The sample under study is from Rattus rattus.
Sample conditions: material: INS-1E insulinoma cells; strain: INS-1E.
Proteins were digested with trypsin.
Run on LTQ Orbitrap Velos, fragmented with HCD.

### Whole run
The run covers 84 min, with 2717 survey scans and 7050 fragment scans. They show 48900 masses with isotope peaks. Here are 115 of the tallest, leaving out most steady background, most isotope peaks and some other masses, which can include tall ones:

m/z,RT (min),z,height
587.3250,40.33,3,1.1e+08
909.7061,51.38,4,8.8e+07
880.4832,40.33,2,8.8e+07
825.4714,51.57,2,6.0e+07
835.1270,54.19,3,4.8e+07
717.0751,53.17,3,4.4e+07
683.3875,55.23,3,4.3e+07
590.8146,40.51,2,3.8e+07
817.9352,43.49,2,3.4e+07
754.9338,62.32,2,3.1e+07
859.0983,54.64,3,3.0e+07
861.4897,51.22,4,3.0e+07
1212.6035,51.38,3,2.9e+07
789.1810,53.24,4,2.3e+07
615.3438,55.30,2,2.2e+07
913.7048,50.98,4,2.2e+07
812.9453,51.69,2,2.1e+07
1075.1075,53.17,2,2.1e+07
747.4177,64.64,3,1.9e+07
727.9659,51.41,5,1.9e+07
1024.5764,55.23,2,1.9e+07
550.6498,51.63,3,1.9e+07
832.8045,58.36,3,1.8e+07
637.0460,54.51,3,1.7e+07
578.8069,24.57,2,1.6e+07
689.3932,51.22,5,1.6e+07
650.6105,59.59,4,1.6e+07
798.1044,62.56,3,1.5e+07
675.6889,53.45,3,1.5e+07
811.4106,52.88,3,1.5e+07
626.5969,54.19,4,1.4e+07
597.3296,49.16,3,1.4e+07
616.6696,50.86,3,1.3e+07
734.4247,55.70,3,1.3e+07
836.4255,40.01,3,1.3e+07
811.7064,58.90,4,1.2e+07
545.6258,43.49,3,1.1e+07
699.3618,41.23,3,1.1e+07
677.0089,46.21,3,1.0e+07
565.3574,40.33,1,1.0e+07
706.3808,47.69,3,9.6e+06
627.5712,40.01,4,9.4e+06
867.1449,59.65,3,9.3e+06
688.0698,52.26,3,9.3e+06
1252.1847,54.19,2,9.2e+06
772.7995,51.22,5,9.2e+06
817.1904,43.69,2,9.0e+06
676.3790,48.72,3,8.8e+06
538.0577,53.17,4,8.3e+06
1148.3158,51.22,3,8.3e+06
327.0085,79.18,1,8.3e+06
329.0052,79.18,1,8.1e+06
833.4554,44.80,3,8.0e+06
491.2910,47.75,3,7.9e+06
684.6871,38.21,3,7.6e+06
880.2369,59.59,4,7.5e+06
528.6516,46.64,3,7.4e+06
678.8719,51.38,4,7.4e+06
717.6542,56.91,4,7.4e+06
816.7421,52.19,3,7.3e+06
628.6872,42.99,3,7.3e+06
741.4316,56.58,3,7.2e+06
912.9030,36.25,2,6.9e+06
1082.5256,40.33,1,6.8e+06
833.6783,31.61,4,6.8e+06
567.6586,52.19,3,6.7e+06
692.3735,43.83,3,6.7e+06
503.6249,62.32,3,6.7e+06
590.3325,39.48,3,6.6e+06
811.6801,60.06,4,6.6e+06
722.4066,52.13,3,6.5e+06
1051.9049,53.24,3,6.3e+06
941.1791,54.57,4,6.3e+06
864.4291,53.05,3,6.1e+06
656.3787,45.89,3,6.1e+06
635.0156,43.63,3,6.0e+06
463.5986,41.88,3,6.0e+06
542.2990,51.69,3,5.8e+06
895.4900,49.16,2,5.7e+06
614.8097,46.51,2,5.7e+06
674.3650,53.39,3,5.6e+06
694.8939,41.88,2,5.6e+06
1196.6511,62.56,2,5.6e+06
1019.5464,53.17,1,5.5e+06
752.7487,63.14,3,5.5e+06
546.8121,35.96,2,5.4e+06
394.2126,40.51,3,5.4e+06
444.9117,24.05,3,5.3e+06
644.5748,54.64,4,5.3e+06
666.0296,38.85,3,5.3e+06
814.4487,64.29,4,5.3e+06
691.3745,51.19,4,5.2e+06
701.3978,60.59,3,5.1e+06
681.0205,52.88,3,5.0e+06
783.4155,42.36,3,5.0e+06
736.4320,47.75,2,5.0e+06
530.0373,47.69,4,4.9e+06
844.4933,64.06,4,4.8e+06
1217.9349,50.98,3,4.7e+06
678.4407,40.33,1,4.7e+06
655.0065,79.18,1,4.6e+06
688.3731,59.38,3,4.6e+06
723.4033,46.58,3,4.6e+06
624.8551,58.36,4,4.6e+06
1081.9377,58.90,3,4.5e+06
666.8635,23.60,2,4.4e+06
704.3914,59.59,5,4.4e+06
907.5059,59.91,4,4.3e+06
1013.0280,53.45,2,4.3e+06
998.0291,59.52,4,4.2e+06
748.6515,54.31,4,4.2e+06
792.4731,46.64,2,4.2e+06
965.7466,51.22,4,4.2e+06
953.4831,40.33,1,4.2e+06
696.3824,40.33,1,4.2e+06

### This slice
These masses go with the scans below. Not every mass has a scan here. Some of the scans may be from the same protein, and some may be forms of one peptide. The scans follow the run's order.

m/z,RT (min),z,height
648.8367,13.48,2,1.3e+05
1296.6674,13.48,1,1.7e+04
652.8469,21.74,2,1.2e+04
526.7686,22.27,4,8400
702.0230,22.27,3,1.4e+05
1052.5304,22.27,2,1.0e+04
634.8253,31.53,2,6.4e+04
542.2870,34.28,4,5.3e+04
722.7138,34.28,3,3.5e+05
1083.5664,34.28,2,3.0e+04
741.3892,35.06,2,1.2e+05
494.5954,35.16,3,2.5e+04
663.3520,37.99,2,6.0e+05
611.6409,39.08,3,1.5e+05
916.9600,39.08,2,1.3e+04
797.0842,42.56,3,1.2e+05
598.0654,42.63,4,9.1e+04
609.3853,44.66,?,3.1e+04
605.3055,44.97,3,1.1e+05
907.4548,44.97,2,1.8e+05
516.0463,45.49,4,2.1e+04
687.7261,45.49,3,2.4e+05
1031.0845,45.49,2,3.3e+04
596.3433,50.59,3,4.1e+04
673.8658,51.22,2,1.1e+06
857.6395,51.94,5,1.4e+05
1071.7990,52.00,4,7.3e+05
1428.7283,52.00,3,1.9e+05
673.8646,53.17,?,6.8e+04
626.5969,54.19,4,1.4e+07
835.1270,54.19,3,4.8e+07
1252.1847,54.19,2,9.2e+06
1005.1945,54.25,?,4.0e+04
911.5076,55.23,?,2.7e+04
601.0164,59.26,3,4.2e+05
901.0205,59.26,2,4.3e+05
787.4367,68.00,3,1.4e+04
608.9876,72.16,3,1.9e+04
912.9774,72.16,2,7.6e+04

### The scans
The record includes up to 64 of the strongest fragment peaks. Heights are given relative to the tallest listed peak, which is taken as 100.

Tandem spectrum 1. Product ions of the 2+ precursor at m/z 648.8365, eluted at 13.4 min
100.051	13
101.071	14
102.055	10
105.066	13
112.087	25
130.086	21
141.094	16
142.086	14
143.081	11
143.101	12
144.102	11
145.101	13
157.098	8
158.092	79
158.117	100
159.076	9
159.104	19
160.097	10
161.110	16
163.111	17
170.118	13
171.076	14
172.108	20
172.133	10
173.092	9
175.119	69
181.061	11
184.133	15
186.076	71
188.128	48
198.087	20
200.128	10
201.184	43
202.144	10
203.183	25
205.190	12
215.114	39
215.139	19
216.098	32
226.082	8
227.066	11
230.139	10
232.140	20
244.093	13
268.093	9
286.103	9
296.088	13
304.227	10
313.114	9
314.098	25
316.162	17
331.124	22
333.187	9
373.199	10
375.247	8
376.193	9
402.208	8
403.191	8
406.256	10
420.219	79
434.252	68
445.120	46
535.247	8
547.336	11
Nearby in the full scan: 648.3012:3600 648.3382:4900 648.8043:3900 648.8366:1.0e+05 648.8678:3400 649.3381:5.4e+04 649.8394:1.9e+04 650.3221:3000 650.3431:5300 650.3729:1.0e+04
Explained peaks: y1 +R at 175.119, y2 +G at 232.140, y3 +T at 333.187, y4 +S at 420.219, y5 +D at 535.247, b1 +(+304.21)-E at 434.252, b2 +L at 547.336, y1-17 at 158.092, y2-17 at 215.114, y3-17 at 316.162, y4-18 at 402.208, y4-17 at 403.191, a1 at 406.256, SQD-18 internal at 313.114, SQD internal at 331.124, Q immonium at 101.071, E immonium at 102.055, R-17 immonium at 112.087
Suggested sequence: (+304.21)-ELSQDSTGR
Probability correct: 99%
From: Spermine synthase (Sms, Q3MIE9, Rattus norvegicus)

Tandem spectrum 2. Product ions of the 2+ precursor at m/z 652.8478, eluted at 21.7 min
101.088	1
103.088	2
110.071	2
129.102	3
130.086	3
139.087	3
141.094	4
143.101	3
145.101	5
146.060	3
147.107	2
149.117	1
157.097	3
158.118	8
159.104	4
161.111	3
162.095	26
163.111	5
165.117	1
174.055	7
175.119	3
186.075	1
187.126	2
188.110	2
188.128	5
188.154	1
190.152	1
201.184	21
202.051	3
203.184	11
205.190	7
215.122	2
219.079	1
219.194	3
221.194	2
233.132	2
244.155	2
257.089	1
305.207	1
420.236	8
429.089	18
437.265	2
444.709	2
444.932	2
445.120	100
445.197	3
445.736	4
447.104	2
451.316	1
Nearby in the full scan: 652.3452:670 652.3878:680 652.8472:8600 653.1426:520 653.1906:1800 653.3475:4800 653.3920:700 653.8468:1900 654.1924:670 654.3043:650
Explained peaks: none
Suggested sequence: none found

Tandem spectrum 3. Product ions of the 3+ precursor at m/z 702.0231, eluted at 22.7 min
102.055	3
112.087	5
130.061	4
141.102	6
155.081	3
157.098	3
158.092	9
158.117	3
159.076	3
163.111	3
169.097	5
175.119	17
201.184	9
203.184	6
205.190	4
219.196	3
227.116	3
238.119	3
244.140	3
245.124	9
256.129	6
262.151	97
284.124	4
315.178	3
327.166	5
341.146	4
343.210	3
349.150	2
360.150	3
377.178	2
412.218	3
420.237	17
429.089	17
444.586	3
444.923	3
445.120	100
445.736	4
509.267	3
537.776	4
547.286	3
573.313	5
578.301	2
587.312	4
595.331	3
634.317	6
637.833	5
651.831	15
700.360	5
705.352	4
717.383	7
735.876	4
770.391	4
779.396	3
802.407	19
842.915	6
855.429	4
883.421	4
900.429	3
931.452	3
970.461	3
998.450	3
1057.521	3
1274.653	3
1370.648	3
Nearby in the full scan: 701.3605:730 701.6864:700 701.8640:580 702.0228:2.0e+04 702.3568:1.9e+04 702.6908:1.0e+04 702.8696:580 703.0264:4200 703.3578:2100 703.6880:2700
Explained peaks: y1 +R at 175.119, y2 +S at 262.151, y3 +D at 377.178, y5 +AV at 547.286, y6 +S at 634.317, y7 +A at 705.352, y8 +P at 802.407, y9 +E at 931.452, y14 at 1370.648, y17^2 +TGR at 842.915, b1 +(+304.21)-D at 420.237, b3 +TG at 578.301, b7^2 at 509.267, b8^2 +G at 537.776, b9^2 +V at 587.312, b10^2 +E at 651.831, b11^2 +P at 700.360, b12^2 +A at 735.876, b13^2 +S at 779.396, y1-17 at 158.092, y2-18 at 244.140, y2-17 at 245.124, y3-17 at 360.150, b4-17 at 717.383, b8-17 at 1057.521, b13-18^2 at 770.391, PA-28 internal at 141.102, PG internal at 155.081, GV internal at 157.098, TG internal at 159.076, PA internal at 169.097, PAS-18 internal at 238.119, PAS internal at 256.129, PGE internal at 284.124, TGR internal at 315.178, PASA internal at 327.166, PGEG internal at 341.146, E immonium at 102.055, R-17 immonium at 112.087
Suggested sequence: (+304.21)-DTGRPGEGVEPASAVDSR
Probability correct: 99%
From: A-kinase anchor protein 13 (Akap13, F1M3G7, Rattus norvegicus)

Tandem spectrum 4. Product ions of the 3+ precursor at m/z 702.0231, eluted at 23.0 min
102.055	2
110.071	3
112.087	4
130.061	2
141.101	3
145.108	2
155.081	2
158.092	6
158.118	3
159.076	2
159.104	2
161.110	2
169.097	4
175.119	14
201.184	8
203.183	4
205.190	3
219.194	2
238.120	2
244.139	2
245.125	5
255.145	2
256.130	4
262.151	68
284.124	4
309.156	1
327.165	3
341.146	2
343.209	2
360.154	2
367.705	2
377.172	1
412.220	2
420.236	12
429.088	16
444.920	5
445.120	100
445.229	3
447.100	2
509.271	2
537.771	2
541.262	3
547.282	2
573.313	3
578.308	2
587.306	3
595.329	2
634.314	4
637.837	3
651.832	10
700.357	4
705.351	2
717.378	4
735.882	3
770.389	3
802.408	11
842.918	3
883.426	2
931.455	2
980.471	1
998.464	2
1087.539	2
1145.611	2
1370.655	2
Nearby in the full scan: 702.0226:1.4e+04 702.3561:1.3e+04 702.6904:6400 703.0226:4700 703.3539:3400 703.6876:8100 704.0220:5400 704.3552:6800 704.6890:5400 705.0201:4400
The same precursor as scan 3 and at about the same time. Shared peaks include scan 3's y3, y5, y6, y7, y8, y9, y14 and y17^2.
Explained peaks: y1 +R at 175.119, y2 +S at 262.151, y3 +D at 377.172, y5 +AV at 547.282, y6 +S at 634.314, y7 +A at 705.351, y8 +P at 802.408, y9 +E at 931.455, y11 +GV at 1087.539, y14 +PGE at 1370.655, y17^2 +TGR at 842.918, b1 +(+304.21)-D at 420.236, b3 +TG at 578.308, b4^2 +R at 367.705, b7^2 +PGE at 509.271, b8^2 +G at 537.771, b9^2 +V at 587.306, b10^2 +E at 651.832, b11^2 +P at 700.357, b12^2 +A at 735.882, y1-17 at 158.092, y2-18 at 244.139, y2-17 at 245.125, y3-17 at 360.154, b4-17 at 717.378, b13-18^2 at 770.389, PA-28 internal at 141.101, PG internal at 155.081, TG internal at 159.076, PA internal at 169.097, PAS-18 internal at 238.120, PAS internal at 256.130, PGE internal at 284.124, PASA internal at 327.165, PGEG internal at 341.146, PASAVD internal at 541.262, E immonium at 102.055, R-17 immonium at 112.087
Suggested sequence: (+304.21)-DTGRPGEGVEPASAVDSR
Probability correct: 99%
From: A-kinase anchor protein 13 (Akap13, F1M3G7, Rattus norvegicus)

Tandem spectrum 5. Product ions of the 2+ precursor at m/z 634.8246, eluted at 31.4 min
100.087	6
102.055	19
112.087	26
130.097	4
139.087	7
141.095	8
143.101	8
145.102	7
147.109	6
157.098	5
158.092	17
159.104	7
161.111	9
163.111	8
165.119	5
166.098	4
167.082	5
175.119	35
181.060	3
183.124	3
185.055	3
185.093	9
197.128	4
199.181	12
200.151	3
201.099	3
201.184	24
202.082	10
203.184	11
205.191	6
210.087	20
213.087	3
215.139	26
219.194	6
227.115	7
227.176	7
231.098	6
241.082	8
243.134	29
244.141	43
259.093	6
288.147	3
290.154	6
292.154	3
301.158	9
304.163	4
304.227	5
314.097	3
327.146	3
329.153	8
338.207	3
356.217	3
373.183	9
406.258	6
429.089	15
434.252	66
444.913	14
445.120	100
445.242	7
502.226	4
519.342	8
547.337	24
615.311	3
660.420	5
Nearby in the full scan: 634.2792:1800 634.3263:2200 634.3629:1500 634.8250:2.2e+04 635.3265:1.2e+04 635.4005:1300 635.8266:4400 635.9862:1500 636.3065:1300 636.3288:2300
Explained peaks: none
Suggested sequence: unassigned

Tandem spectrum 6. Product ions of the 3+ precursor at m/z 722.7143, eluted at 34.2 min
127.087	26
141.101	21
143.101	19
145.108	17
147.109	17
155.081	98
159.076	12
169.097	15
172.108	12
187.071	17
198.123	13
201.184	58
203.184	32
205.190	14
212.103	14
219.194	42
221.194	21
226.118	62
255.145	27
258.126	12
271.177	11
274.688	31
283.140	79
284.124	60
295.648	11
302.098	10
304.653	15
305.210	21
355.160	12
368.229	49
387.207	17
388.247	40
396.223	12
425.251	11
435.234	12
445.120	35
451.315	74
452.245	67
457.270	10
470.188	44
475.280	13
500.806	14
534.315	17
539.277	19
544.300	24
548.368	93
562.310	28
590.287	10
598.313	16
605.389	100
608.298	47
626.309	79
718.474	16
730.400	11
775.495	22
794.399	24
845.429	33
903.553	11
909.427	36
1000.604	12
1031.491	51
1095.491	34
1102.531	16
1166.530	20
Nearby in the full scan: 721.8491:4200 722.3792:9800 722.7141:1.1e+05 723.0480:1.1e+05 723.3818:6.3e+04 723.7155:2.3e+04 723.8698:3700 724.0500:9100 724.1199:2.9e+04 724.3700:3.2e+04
Explained peaks: y1 +K(+304.21) at 451.315, y2 +P at 548.368, y2^2 at 274.688, y3 +G at 605.389, y4 +L at 718.474, y5 +G at 775.495, y5^2 at 388.247, y7 +GA at 903.553, y8 +P at 1000.604, y8^2 at 500.806, b1 +(+304.21)-M(+15.99) at 452.245, b2 +S at 539.277, b3 +S at 626.309, b5 +PA at 794.399, b6 +D at 909.427, b8 +AD at 1095.491, b9 +A at 1166.530, b2-64 at 475.280, b3-64 at 562.310, b3-18 at 608.298, b5-64 at 730.400, b6-64 at 845.429, b8-64 at 1031.491, b9-64 at 1102.531, a3 at 598.313, APG internal at 226.118, PGAG internal at 283.140, PAD internal at 284.124, DAD internal at 302.098, PADA internal at 355.160, PGAGL internal at 396.223, PADAD internal at 470.188, intact tag at 305.210
Suggested sequence: (+304.21)-M(+15.99)SSPADADAPGAGLGPK(+304.21)
Probability correct: 99%
From: Vav guanine nucleotide exchange factor 2 (Vav2, A0ABK0LN59, Rattus norvegicus)

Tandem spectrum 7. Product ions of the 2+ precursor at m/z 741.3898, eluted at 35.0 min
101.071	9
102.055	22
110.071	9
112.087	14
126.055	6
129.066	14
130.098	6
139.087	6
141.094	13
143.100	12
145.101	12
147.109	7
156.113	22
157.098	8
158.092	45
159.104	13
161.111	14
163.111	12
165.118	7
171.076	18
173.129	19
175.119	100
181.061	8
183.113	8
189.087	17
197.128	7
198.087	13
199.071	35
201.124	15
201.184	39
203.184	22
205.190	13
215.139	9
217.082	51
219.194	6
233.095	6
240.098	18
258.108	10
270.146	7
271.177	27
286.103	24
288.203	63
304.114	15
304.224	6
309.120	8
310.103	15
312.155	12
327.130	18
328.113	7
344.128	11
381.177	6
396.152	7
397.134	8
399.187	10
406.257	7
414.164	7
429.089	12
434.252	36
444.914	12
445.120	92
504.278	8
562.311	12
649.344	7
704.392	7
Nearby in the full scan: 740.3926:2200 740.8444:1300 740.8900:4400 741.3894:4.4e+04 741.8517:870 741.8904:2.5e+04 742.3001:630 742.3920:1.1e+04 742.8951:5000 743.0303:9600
Explained peaks: y1 +R at 175.119, y2 +L at 288.203, y4 +SE at 504.278, y6 +SL at 704.392, b1 +(+304.21)-E at 434.252, b2 +Q at 562.311, b3 +S at 649.344, y1-17 at 158.092, y2-17 at 271.177, a1 at 406.257, SES-18 internal at 286.103, SES internal at 304.114, Q immonium at 101.071, E immonium at 102.055, R-17 immonium at 112.087
Suggested sequence: (+304.21)-EQSESLSELR
Probability correct: 99%
From: MTCL family member 3 (Mtcl3, A0ABK0L8H3, Rattus norvegicus)

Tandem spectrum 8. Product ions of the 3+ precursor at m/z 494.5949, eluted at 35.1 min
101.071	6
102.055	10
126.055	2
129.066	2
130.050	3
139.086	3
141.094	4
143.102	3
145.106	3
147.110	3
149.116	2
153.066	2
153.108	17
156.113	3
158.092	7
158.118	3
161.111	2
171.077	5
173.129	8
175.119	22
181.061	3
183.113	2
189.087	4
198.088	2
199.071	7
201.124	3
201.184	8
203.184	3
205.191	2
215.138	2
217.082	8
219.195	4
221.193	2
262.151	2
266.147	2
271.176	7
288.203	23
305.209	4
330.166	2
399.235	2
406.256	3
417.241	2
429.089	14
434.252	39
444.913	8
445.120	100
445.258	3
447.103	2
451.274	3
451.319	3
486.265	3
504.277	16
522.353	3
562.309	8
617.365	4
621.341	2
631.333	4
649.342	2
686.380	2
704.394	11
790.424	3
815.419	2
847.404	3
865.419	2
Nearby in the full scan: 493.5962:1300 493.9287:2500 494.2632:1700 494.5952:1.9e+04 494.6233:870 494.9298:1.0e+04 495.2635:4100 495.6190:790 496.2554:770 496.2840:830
Same neutral mass as scan 7, in a different charge state and at about the same time. Shared peaks include that scan's b1, b2, b3, y1, y2, y4 and y6.
Explained peaks: y1 +R at 175.119, y2 +L at 288.203, y3 +E at 417.241, y4 +S at 504.277, y5 +L at 617.365, y6 +S at 704.394, b1 +(+304.21)-E at 434.252, b2 +Q at 562.309, b3 +S at 649.342, b5 +ES at 865.419, y1-17 at 158.092, y2-17 at 271.176, y3-18 at 399.235, y4-18 at 486.265, y6-18 at 686.380, y7-18 at 815.419, b3-18 at 631.333, b5-18 at 847.404, a1 at 406.256, a3 at 621.341, ESL internal at 330.166, Q immonium at 101.071, E immonium at 102.055, intact tag at 305.209
Suggested sequence: (+304.21)-EQSESLSELR
Probability correct: 99%
From: MTCL family member 3 (Mtcl3, A0ABK0L8H3, Rattus norvegicus)

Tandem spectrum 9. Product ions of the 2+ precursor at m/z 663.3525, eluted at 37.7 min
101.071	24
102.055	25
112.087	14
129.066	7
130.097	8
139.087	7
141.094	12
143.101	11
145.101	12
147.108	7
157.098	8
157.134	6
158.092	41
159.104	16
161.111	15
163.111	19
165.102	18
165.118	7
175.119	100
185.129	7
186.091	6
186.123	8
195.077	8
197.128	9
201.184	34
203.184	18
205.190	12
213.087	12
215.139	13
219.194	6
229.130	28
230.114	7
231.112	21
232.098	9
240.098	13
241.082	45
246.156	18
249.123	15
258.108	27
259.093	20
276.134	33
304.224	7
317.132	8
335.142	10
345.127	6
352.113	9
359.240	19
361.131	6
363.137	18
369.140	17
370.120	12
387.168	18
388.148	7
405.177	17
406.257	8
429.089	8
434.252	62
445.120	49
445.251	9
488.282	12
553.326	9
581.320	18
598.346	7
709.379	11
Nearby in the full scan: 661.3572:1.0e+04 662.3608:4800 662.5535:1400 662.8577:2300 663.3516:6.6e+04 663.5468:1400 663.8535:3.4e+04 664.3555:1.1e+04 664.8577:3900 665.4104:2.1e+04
Explained peaks: y1 +R at 175.119, y2 +A at 246.156, y3 +I at 359.240, y4 +E at 488.282, b1 +(+304.21)-E at 434.252, b2 +F at 581.320, b3 +Q at 709.379, y1-17 at 158.092, y2-17 at 229.130, a1 at 406.257, a2 at 553.326, FQE-18 internal at 387.168, FQE internal at 405.177, Q immonium at 101.071, E immonium at 102.055, R-17 immonium at 112.087
Suggested sequence: (+304.21)-EFQEEIAR
Probability correct: 99%
From: Kinesin-like protein (Kif3b, A0ABK0LAF7, Rattus norvegicus)

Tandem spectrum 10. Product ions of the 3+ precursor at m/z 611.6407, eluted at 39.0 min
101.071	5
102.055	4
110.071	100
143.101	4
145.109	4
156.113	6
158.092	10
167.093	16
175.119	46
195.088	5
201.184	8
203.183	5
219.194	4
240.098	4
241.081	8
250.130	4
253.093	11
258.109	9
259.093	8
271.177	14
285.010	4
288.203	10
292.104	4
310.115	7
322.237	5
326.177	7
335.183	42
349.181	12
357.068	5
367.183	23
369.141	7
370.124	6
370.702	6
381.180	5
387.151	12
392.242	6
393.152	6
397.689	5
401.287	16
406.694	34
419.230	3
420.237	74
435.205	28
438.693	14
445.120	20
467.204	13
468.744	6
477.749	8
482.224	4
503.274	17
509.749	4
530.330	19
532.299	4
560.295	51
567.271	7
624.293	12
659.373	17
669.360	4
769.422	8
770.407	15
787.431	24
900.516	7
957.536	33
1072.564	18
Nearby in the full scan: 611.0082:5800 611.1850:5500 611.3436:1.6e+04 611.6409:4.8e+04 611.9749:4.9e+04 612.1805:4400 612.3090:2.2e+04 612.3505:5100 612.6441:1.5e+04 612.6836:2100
Explained peaks: y1 +R at 175.119, y2 +L at 288.203, y3 +I at 401.287, y4 +E at 530.330, y5 +E at 659.373, y6 +Q at 787.431, y7 +I at 900.516, y8 +G at 957.536, y9 +D at 1072.564, b1 +(+304.21)-D at 420.237, b2 +M(+15.99) at 567.271, b3 +G at 624.293, b4^2 +H at 381.180, b5^2 +D at 438.693, b6^2 +G at 467.204, y1-17 at 158.092, y2-17 at 271.177, y6-18 at 769.422, y6-17 at 770.407, b2-64 at 503.274, b3-64 at 560.295, a1 at 392.242, GH-28 internal at 167.093, GH internal at 195.088, QE-18 internal at 240.098, EE-18 internal at 241.081, HD internal at 253.093, QE internal at 258.109, EE internal at 259.093, GHD internal at 310.115, QEE-18 internal at 369.141, QEE internal at 387.151, Q immonium at 101.071, E immonium at 102.055, H immonium at 110.071
Suggested sequence: (+304.21)-DM(+15.99)GHDGIQEEILR
Probability correct: 99%
From: Chromatin-remodeling ATPase INO80 (Ino80, D4A6Q6, Rattus norvegicus)

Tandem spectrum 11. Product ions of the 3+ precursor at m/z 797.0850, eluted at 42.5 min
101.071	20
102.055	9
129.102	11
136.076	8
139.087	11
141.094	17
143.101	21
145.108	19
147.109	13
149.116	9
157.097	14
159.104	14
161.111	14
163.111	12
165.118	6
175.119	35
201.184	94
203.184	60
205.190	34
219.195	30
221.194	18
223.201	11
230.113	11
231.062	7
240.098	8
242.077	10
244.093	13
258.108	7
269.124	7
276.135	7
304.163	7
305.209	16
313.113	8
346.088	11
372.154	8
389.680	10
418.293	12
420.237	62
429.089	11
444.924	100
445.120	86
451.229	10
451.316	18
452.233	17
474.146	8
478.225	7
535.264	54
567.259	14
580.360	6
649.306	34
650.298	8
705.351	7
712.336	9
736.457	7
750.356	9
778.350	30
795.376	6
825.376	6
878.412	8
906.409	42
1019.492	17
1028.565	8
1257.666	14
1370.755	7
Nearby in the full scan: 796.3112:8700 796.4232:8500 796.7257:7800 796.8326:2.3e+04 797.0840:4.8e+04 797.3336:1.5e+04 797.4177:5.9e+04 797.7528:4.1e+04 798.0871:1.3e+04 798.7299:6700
Explained peaks: y1 +K(+304.21) at 451.316, y2 +E at 580.360, y3 +R at 736.457, y5 +YE at 1028.565, y7 +TQ at 1257.666, y8 +I at 1370.755, b1 +(+304.21)-D at 420.237, b2 +D at 535.264, b3 +N at 649.306, b4 +E at 778.350, b5 +Q at 906.409, b6 +L at 1019.492, a4 at 750.356, a5 at 878.412, NEQ internal at 372.154, Q immonium at 101.071, E immonium at 102.055, Y immonium at 136.076, intact tag at 305.209, b3 isotope at 650.298
Suggested sequence: (+304.21)-DDNEQLITQYEREK(+304.21)
Probability correct: 99%
From: C-Jun-amino-terminal kinase-interacting protein 4 (Spag9, A0A0G2K6E8, Rattus norvegicus)

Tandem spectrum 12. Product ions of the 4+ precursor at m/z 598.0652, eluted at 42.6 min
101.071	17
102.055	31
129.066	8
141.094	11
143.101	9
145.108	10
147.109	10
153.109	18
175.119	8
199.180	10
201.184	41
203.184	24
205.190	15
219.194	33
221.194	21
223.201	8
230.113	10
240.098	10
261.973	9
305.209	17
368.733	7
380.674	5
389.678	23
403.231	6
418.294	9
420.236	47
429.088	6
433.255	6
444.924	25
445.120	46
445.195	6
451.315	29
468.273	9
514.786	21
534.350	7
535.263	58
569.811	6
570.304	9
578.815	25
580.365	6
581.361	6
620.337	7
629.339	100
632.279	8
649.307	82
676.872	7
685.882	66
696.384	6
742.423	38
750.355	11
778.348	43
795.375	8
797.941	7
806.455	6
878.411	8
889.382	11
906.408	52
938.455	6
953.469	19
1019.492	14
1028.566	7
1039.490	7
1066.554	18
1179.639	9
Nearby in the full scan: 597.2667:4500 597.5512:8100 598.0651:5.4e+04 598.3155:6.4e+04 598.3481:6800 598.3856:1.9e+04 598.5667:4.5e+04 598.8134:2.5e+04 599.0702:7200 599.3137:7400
Same neutral mass as scan 11, at another charge and at about the same time. The peaks in common include scan 11's b2, b3, b4, b5, b6, y1, y2 and y5.
Explained peaks: y1 +K(+304.21) at 451.315, y2 +E at 580.365, y3^2 +R at 368.733, y4^2 +E at 433.255, y5 +Y at 1028.566, y5^2 at 514.786, y6^2 +Q at 578.815, y7^2 +T at 629.339, y8^2 +I at 685.882, y9^2 +L at 742.423, y10^2 +Q at 806.455, b1 +(+304.21)-D at 420.236, b2 +D at 535.263, b3 +N at 649.307, b4 +E at 778.348, b5 +Q at 906.408, b6 +L at 1019.492, y6-18^2 at 569.811, y6-17^2 at 570.304, y7-18^2 at 620.337, y8-18^2 at 676.872, y10-17^2 at 797.941, b3-17 at 632.279, b5-17 at 889.382, a4 at 750.355, a5 at 878.411, TQ internal at 230.113, Q immonium at 101.071, E immonium at 102.055, intact tag at 305.209
Suggested sequence: (+304.21)-DDNEQLITQYEREK(+304.21)
Probability correct: 99%
From: C-Jun-amino-terminal kinase-interacting protein 4 (Spag9, A0A0G2K6E8, Rattus norvegicus)

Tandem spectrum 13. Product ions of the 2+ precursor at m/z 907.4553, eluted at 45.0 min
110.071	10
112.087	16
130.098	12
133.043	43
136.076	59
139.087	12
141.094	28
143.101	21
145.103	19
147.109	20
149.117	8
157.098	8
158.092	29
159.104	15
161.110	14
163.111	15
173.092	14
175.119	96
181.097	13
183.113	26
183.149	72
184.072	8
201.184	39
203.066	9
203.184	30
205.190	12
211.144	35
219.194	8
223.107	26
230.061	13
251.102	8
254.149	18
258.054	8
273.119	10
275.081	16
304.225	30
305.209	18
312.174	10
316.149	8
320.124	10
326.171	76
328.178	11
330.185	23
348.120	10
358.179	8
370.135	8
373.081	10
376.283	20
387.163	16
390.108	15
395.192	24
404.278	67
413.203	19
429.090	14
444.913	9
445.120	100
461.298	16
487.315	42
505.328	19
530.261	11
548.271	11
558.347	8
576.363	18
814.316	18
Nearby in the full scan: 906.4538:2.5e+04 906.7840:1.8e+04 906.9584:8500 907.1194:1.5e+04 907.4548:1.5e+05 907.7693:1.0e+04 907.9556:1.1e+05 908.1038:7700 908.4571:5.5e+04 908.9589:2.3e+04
Explained peaks: y1 +R at 175.119, y6 at 814.316, b1 +(+304.21)-V at 404.278, b2 +T at 505.328, b3 +A at 576.363, y1-17 at 158.092, y2-17 at 273.119, y3-17 at 387.163, b2-18 at 487.315, b3-18 at 558.347, a1 at 376.283, LDS internal at 316.149, PLD internal at 326.171, C(+57.02)ND internal at 390.108, PLDS internal at 413.203, R-17 immonium at 112.087, C(cam) immonium at 133.043, Y immonium at 136.076, intact tag at 305.209
Suggested sequence: (+304.21)-VTAVPLDSYC(+57.02)NDR
Probability correct: 90%
From: Chromatin-remodeling ATPase INO80 (Ino80, D4A6Q6, Rattus norvegicus)

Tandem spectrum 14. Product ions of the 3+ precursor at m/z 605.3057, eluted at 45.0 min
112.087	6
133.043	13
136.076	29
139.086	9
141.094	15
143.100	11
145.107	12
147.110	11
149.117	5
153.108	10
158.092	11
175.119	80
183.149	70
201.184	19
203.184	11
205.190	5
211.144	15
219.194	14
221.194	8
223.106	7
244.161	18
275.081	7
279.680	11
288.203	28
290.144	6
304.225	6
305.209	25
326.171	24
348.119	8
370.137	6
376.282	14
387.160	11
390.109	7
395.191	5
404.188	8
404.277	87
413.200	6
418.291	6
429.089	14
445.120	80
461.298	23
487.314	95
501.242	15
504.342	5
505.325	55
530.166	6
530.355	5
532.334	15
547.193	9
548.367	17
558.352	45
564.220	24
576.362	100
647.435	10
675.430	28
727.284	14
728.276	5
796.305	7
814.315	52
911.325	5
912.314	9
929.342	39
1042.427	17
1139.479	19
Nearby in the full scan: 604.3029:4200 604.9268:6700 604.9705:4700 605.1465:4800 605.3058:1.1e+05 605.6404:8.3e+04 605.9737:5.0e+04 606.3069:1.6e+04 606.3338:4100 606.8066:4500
Same neutral mass as scan 13, in a different charge state and at about the same time. Recurring here: scan 13's b1, b2, b3, y1 and y6.
Explained peaks: y1 +R at 175.119, y2 +D at 290.144, y3 +N at 404.188, y4 +C(+57.02) at 564.220, y5 +Y at 727.284, y6 +S at 814.315, y7 +D at 929.342, y8 +L at 1042.427, y9 +P at 1139.479, b1 +(+304.21)-V at 404.277, b2 +T at 505.325, b3 +A at 576.362, b4 +V at 675.430, y1-17 at 158.092, y3-17 at 387.160, y4-17 at 547.193, y6-18 at 796.305, y7-18 at 911.325, y7-17 at 912.314, b2-18 at 487.314, b3-18 at 558.352, a1 at 376.282, a3 at 548.367, a4 at 647.435, PL-28 internal at 183.149, PL internal at 211.144, C(+57.02)N internal at 275.081, PLD internal at 326.171, C(+57.02)ND internal at 390.109, PLDS internal at 413.200, R-17 immonium at 112.087, C(cam) immonium at 133.043, Y immonium at 136.076, intact tag at 305.209, y5 isotope at 728.276
Suggested sequence: (+304.21)-VTAVPLDSYC(+57.02)NDR
Probability correct: 99%
From: Chromatin-remodeling ATPase INO80 (Ino80, D4A6Q6, Rattus norvegicus)

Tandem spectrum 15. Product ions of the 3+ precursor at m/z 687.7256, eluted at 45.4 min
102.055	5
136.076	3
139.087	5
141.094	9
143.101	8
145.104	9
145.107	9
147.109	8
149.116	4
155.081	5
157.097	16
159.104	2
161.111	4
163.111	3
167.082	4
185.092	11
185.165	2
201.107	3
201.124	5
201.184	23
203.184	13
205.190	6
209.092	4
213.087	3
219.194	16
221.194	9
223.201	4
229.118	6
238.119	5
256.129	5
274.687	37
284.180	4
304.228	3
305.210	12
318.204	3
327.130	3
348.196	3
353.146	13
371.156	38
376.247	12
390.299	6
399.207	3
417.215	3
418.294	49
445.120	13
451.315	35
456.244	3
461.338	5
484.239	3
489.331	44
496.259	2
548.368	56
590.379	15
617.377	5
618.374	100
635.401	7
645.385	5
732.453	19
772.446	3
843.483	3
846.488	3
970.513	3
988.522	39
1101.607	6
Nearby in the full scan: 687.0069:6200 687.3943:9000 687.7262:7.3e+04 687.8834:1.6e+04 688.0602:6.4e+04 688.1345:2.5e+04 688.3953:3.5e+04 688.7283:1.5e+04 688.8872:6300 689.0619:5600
Explained peaks: y1 +K(+304.21) at 451.315, y2 +P at 548.368, y2^2 at 274.687, y3 +S at 635.401, y3^2 at 318.204, y4 +P at 732.453, b1 +(+304.21)-L at 418.294, b2 +A at 489.331, b3 +E at 618.374, b5 +PG at 772.446, b7 +TD at 988.522, b8 +L at 1101.607, y5-18 at 843.483, b7-18 at 970.513, a1 at 390.299, a2 at 461.338, a3 at 590.379, PG internal at 155.081, PS-28 internal at 157.097, PS-18 internal at 167.082, PS internal at 185.092, DL-28 internal at 201.124, DL internal at 229.118, PGT-18 internal at 238.119, PGT internal at 256.129, PGTD internal at 371.156, PGTDL internal at 484.239, E immonium at 102.055, intact tag at 305.210
Suggested sequence: (+304.21)-LAEPGTDLVEPSPK(+304.21)
Probability correct: 99%
From: PDZ domain-containing protein 8 (Pdzd8, D3ZXY2, Rattus norvegicus)

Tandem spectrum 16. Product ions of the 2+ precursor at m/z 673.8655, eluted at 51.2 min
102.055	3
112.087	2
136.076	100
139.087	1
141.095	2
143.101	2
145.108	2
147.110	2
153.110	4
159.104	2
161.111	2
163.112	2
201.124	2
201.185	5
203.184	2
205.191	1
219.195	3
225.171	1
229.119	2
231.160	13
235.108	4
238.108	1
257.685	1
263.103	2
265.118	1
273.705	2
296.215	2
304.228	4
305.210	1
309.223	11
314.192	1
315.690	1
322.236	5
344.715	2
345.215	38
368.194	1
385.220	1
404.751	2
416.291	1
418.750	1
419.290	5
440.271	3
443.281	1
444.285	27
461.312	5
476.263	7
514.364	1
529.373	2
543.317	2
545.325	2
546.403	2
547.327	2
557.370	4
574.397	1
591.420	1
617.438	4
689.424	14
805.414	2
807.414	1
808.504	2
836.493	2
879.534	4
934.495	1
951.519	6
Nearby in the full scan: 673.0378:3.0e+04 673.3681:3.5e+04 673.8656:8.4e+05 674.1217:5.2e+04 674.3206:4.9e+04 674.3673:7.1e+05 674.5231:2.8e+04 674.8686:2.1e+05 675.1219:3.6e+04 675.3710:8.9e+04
Explained peaks: b1 +(+304.21)-R at 461.312, b2 +I at 574.397, b3 +D at 689.424, b4 +F at 836.493, b4^2 at 418.750, b5 +D at 951.519, b5^2 at 476.263, y1-18 at 102.055, y2-18 at 265.118, b2-17 at 557.370, b5-17 at 934.495, a2 at 546.403, a4 at 808.504, ID-28 internal at 201.124, ID internal at 229.119, DF-28 internal at 235.108, DF internal at 263.103, R-17 immonium at 112.087, Y immonium at 136.076, intact tag at 305.210
Suggested sequence: (+304.21)-RIDFDLYT
Probability correct: 98%
From: CD2 antigen cytoplasmic tail-binding protein 2 (Cd2bp2, F7FJA7, Rattus norvegicus)

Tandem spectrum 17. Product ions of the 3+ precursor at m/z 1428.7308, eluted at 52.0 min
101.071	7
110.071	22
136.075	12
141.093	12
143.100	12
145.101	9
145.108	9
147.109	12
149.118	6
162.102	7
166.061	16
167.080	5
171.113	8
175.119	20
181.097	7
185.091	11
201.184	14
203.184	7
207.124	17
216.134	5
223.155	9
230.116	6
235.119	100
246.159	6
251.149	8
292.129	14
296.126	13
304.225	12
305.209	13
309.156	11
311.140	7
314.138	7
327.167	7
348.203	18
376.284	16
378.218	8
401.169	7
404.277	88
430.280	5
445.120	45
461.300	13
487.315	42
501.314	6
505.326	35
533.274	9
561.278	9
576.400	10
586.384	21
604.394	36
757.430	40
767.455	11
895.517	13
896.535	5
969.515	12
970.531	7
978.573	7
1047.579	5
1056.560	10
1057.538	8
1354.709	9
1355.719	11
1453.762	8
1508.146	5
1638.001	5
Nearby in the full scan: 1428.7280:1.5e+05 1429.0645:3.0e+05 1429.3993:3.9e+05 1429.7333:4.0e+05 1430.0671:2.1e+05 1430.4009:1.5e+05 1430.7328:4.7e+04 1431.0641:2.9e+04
Explained peaks: y1 +R at 175.119, y2 +A at 246.159, y4 +AL at 430.280, y5 +A at 501.314, y7 +QQ at 757.430, y9 +PD at 969.515, y10 +S at 1056.560, y13 +GIQ at 1354.709, y14 +V at 1453.762, b1 +(+304.21)-V at 404.277, b2 +T at 505.326, b3 +V at 604.394, b4 +Y at 767.455, b5 +Q at 895.517, y4-17^2 at 207.124, b2-18 at 487.315, b3-18 at 586.384, a1 at 376.284, a3 at 576.400, PS-18 internal at 167.080, GI internal at 171.113, PS internal at 185.091, HI-28 internal at 223.155, TQ internal at 230.116, PH internal at 235.119, HI internal at 251.149, YQ internal at 292.129, PSE-18 internal at 296.126, PTQ-18 internal at 309.156, PSE internal at 314.138, PTQ internal at 327.167, PHI internal at 348.203, PSES internal at 401.169, PTQPH internal at 561.278, Q immonium at 101.071, H immonium at 110.071, Y immonium at 136.075, intact tag at 305.209, b5 isotope at 896.535, y9 isotope at 970.531, y13 isotope at 1355.719
Suggested sequence: (+304.21)-VTVYQM(+15.99)SLPSESTGIEDPTQPHIVGIQSPDQQAALAR
Probability correct: 90%
From: Evolutionarily conserved signaling intermediate in Toll pathway, mitochondrial (Ecsit, Q5XIC2, Rattus norvegicus)

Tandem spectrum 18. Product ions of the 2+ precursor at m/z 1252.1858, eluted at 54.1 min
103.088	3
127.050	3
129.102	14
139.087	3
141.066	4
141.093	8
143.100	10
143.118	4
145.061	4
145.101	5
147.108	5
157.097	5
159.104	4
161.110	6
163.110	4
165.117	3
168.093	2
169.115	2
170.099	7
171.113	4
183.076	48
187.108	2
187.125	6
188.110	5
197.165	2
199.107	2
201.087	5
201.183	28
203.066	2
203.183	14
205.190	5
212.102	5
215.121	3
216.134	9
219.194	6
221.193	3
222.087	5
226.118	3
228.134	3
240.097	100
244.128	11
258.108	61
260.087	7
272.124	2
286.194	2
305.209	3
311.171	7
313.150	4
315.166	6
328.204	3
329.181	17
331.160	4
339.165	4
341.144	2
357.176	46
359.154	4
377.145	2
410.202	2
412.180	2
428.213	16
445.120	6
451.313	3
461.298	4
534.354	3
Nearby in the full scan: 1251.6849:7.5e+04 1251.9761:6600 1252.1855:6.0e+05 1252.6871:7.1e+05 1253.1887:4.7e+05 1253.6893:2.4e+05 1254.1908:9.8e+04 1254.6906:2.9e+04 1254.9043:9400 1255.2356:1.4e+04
Explained peaks: y1 +K(+304.21) at 451.313, b2 +(+42.01)-AS at 201.087, b3 +G at 258.108, b4 +V at 357.176, b5 +A at 428.213, y2-64 at 534.354, b2-18 at 183.076, b3-18 at 240.097, b4-18 at 339.165, b5-18 at 410.202, a4 at 329.181, SG-18 internal at 127.050, GV-28 internal at 129.102, VA-28 internal at 143.118, SG internal at 145.061, GV internal at 157.097, VA internal at 171.113, VS internal at 187.108, SD internal at 203.066, SGV-18 internal at 226.118, GVA internal at 228.134, SGV internal at 244.128, SDG internal at 260.087, DGV internal at 272.124, SGVA internal at 315.166, VSDG internal at 359.154, FND internal at 377.145, intact tag at 305.209
Suggested sequence: (+42.01)-ASGVAVSDGVIK(+304.21)VFNDM(+15.99)K(+304.21)
Probability correct: 90%
From: Cofilin-1 (Cfl1, P45592, Rattus norvegicus)

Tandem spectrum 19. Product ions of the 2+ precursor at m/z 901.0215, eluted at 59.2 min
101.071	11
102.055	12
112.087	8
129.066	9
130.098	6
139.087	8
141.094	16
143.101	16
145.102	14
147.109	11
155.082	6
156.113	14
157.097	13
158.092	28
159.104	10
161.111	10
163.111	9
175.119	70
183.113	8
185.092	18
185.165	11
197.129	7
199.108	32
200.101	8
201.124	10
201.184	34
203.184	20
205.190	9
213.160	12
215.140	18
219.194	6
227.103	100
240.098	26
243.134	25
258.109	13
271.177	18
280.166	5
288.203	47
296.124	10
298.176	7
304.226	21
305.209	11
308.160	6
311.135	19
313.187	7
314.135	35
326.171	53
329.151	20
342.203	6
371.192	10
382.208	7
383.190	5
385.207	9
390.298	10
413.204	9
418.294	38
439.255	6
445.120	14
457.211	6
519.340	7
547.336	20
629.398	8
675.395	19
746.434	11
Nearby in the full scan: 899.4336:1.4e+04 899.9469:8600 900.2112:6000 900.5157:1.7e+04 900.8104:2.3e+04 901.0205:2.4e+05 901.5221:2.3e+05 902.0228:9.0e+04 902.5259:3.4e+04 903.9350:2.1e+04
Explained peaks: y1 +R at 175.119, y2 +L at 288.203, y5 +VLE at 629.398, b1 +(+304.21)-L at 418.294, b2 +E at 547.336, b3 +Q at 675.395, b4 +A at 746.434, y1-17 at 158.092, y2-17 at 271.177, a1 at 390.298, a2 at 519.340, LSP-18 internal at 280.166, SPE-18 internal at 296.124, LSP internal at 298.176, PEV-18 internal at 308.160, QAL internal at 313.187, SPE internal at 314.135, PEV internal at 326.171, EVL internal at 342.203, SPEV internal at 413.204, PEVL internal at 439.255, Q immonium at 101.071, E immonium at 102.055, R-17 immonium at 112.087, intact tag at 305.209
Suggested sequence: (+304.21)-LEQALSPEVLELR
Probability correct: 99%
From: BolA-like protein 1 (Bola1, A0A8I6AAH7, Rattus norvegicus)

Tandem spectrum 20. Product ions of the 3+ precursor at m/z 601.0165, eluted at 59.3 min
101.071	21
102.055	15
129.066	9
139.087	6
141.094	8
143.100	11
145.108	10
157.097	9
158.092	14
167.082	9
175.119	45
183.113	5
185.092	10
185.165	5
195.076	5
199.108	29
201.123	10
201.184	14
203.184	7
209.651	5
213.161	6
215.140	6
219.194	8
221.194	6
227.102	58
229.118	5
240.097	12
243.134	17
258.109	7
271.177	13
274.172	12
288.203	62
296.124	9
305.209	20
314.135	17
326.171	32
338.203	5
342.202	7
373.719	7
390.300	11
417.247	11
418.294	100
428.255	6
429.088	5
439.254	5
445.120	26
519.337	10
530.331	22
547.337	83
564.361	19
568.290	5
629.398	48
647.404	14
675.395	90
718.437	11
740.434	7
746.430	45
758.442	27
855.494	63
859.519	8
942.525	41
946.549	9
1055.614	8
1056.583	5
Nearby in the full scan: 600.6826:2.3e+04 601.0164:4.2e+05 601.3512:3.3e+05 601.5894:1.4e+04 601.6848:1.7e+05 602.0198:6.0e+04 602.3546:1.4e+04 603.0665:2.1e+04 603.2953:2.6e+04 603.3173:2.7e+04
The same neutral mass as scan 19, at another charge and at about the same time. Recurring here: that scan's b1, b2, b3, b4, y1, y2 and y5.
Explained peaks: y1 +R at 175.119, y2 +L at 288.203, y3 +E at 417.247, y4 +L at 530.331, y5 +V at 629.398, y6 +E at 758.442, y7 +P at 855.494, y7^2 at 428.255, y8 +S at 942.525, y9 +L at 1055.614, b1 +(+304.21)-L at 418.294, b2 +E at 547.337, b3 +Q at 675.395, b4 +A at 746.430, b5 +L at 859.519, b6 +S at 946.549, y1-17 at 158.092, y2-17 at 271.177, y6-18 at 740.434, a1 at 390.300, a2 at 519.337, a3 at 647.404, a4 at 718.437, SP-28 internal at 157.097, SP-18 internal at 167.082, LS-18 internal at 183.113, SP internal at 185.092, VL-28 internal at 185.165, PE-28 internal at 199.108, LS internal at 201.123, VL internal at 213.161, LE-28 internal at 215.140, PE internal at 227.102, EV internal at 229.118, EQ-18 internal at 240.097, LE internal at 243.134, EQ internal at 258.109, SPE-18 internal at 296.124, SPE internal at 314.135, PEV internal at 326.171, EVL internal at 342.202, PEVL internal at 439.254, PEVLE internal at 568.290, Q immonium at 101.071, E immonium at 102.055, intact tag at 305.209
Suggested sequence: (+304.21)-LEQALSPEVLELR
Probability correct: 99%
From: BolA-like protein 1 (Bola1, A0A8I6AAH7, Rattus norvegicus)

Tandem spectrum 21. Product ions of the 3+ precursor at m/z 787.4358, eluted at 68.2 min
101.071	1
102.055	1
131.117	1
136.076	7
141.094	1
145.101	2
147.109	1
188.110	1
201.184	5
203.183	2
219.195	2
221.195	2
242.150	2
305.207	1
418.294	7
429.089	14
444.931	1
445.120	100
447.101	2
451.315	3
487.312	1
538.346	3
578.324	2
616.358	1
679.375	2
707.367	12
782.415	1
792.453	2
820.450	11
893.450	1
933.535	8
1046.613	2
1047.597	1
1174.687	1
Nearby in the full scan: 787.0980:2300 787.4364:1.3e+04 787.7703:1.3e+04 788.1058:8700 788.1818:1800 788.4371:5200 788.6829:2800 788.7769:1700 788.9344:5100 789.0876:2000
Explained peaks: y1 +K(+304.21) at 451.315, y2 +S at 538.346, y4 +DE at 782.415, b1 +(+304.21)-I at 418.294, b2 +C(+57.02) at 578.324, b3 +E at 707.367, b4 +I at 820.450, b5 +L at 933.535, b6 +L at 1046.613, y5-17 at 893.450, a3 at 679.375, a4 at 792.453, Q immonium at 101.071, E immonium at 102.055, Y immonium at 136.076, intact tag at 305.207
Suggested sequence: (+304.21)-IC(+57.02)EILLQYLQDESK(+304.21)
Probability correct: 99%
From: Sentrin-specific protease 2 (Senp2, Q9EQE1, Rattus norvegicus)

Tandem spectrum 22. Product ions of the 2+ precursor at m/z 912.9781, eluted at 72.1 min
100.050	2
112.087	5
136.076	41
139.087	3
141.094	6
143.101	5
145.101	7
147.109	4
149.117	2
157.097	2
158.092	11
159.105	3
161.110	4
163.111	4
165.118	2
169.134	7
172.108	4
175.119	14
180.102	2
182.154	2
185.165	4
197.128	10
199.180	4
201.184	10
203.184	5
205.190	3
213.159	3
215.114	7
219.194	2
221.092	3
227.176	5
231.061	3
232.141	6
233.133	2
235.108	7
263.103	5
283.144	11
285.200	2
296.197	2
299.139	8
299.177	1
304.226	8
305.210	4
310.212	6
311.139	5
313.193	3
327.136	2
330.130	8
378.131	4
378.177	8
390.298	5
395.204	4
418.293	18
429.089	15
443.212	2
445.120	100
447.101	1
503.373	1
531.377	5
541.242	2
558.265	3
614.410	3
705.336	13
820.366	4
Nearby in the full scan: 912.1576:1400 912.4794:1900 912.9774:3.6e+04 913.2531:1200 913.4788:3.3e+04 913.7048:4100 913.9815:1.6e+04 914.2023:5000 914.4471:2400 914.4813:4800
Explained peaks: y1 +R at 175.119, y2 +G at 232.141, y3 +Y at 395.204, y4 +Y at 558.265, y5 +F at 705.336, y6 +D at 820.366, b1 +(+304.21)-L at 418.293, b2 +I at 531.377, y1-17 at 158.092, y2-17 at 215.114, y3-17 at 378.177, y4-17 at 541.242, b3-64 at 614.410, a1 at 390.298, VDD internal at 330.130, DDF internal at 378.131, LVDD internal at 443.212, R-17 immonium at 112.087, Y immonium at 136.076, intact tag at 305.210
Suggested sequence: (+304.21)-LIM(+15.99)LVDDFYYGR
Probability correct: 99%
From: Pogo transposable element derived with ZNF domain (Pogz, A0ABK0LDR4, Rattus norvegicus)

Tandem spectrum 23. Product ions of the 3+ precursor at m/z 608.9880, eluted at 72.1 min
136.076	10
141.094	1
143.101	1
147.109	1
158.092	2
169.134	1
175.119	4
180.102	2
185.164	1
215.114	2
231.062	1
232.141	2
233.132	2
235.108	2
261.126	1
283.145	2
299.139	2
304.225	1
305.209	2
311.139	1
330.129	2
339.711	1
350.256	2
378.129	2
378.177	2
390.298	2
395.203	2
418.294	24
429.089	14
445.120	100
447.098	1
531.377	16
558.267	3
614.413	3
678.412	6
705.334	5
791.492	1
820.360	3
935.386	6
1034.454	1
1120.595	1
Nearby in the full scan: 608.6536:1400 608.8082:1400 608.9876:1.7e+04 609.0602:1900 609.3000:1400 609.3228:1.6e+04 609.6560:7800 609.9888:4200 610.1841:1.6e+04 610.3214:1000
Same neutral mass as scan 22, in a different charge state and at about the same time. The peaks in common include scan 22's b1, b2, y1, y2, y3, y4, y5 and y6.
Explained peaks: y1 +R at 175.119, y2 +G at 232.141, y3 +Y at 395.203, y4 +Y at 558.267, y5 +F at 705.334, y6 +D at 820.360, y7 +D at 935.386, y8 +V at 1034.454, b1 +(+304.21)-L at 418.294, b2 +I at 531.377, b3 +M(+15.99) at 678.412, b4 +L at 791.492, y1-17 at 158.092, y2-17 at 215.114, y3-17 at 378.177, b3-64 at 614.413, a1 at 390.298, VDD internal at 330.129, DDF internal at 378.129, Y immonium at 136.076, intact tag at 305.209
Suggested sequence: (+304.21)-LIM(+15.99)LVDDFYYGR
Probability correct: 99%
From: Pogo transposable element derived with ZNF domain (Pogz, A0ABK0LDR4, Rattus norvegicus)

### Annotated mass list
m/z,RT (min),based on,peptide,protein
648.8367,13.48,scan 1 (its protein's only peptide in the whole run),(+304.21)-ELSQDSTGR,Sms (rests on one peptide)
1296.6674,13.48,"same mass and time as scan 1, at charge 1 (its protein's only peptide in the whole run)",(+304.21)-ELSQDSTGR,Sms (rests on one peptide)
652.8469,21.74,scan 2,not assigned,-
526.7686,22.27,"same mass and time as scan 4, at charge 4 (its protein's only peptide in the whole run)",(+304.21)-DTGRPGEGVEPASAVDSR,Akap13 (rests on one peptide)
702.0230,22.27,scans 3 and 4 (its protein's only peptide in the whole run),(+304.21)-DTGRPGEGVEPASAVDSR,Akap13 (rests on one peptide)
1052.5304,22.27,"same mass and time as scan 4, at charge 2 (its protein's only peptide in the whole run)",(+304.21)-DTGRPGEGVEPASAVDSR,Akap13 (rests on one peptide)
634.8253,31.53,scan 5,not assigned,-
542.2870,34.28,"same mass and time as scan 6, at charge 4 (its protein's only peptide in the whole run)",(+304.21)-M(+15.99)SSPADADAPGAGLGPK(+304.21),Vav2 (rests on one peptide)
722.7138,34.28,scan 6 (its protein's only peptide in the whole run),(+304.21)-M(+15.99)SSPADADAPGAGLGPK(+304.21),Vav2 (rests on one peptide)
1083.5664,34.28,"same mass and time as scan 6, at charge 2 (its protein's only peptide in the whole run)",(+304.21)-M(+15.99)SSPADADAPGAGLGPK(+304.21),Vav2 (rests on one peptide)
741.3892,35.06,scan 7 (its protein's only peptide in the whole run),(+304.21)-EQSESLSELR,Mtcl3 (rests on one peptide)
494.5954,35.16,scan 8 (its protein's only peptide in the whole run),(+304.21)-EQSESLSELR,Mtcl3 (rests on one peptide)
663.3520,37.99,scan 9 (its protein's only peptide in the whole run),(+304.21)-EFQEEIAR,Kif3b (rests on one peptide)
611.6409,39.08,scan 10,(+304.21)-DM(+15.99)GHDGIQEEILR,Ino80
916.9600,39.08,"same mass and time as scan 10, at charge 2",(+304.21)-DM(+15.99)GHDGIQEEILR,Ino80
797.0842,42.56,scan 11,(+304.21)-DDNEQLITQYEREK(+304.21),Spag9
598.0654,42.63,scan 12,(+304.21)-DDNEQLITQYEREK(+304.21),Spag9
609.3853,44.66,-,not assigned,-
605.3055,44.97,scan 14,(+304.21)-VTAVPLDSYC(+57.02)NDR,Ino80
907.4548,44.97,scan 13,(+304.21)-VTAVPLDSYC(+57.02)NDR,Ino80
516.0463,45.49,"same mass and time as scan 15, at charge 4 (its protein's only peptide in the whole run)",(+304.21)-LAEPGTDLVEPSPK(+304.21),Pdzd8 (rests on one peptide)
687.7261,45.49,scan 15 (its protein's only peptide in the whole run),(+304.21)-LAEPGTDLVEPSPK(+304.21),Pdzd8 (rests on one peptide)
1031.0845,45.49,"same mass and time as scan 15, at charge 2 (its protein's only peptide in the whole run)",(+304.21)-LAEPGTDLVEPSPK(+304.21),Pdzd8 (rests on one peptide)
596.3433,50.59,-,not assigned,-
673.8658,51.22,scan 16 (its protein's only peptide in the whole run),(+304.21)-RIDFDLYT,Cd2bp2 (rests on one peptide)
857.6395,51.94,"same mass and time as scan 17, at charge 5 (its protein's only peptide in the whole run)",(+304.21)-VTVYQM(+15.99)SLPSESTGIEDPTQPHIVGIQSPDQQAALAR,Ecsit (rests on one peptide)
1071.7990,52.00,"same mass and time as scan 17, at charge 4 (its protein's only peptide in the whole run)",(+304.21)-VTVYQM(+15.99)SLPSESTGIEDPTQPHIVGIQSPDQQAALAR,Ecsit (rests on one peptide)
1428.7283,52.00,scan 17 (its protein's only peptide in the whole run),(+304.21)-VTVYQM(+15.99)SLPSESTGIEDPTQPHIVGIQSPDQQAALAR,Ecsit (rests on one peptide)
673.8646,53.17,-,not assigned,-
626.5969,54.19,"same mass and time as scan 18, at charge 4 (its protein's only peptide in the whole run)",(+42.01)-ASGVAVSDGVIK(+304.21)VFNDM(+15.99)K(+304.21),Cfl1 (rests on one peptide)
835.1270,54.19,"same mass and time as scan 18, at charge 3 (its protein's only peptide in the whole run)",(+42.01)-ASGVAVSDGVIK(+304.21)VFNDM(+15.99)K(+304.21),Cfl1 (rests on one peptide)
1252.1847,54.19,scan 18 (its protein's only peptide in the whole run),(+42.01)-ASGVAVSDGVIK(+304.21)VFNDM(+15.99)K(+304.21),Cfl1 (rests on one peptide)
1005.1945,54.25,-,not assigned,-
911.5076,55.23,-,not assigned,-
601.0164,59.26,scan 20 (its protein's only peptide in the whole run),(+304.21)-LEQALSPEVLELR,Bola1 (rests on one peptide)
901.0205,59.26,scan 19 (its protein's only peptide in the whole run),(+304.21)-LEQALSPEVLELR,Bola1 (rests on one peptide)
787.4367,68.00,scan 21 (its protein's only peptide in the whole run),(+304.21)-IC(+57.02)EILLQYLQDESK(+304.21),Senp2 (rests on one peptide)
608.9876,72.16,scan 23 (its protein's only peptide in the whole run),(+304.21)-LIM(+15.99)LVDDFYYGR,Pogz (rests on one peptide)
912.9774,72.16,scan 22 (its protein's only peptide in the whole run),(+304.21)-LIM(+15.99)LVDDFYYGR,Pogz (rests on one peptide)

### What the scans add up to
- Scans 10, 13 and 14: 2 peptides of Chromatin-remodeling ATPase INO80 (Ino80, D4A6Q6, Rattus norvegicus). These scans cover residues 406-418 and 1020-1032 of its 1559 residues.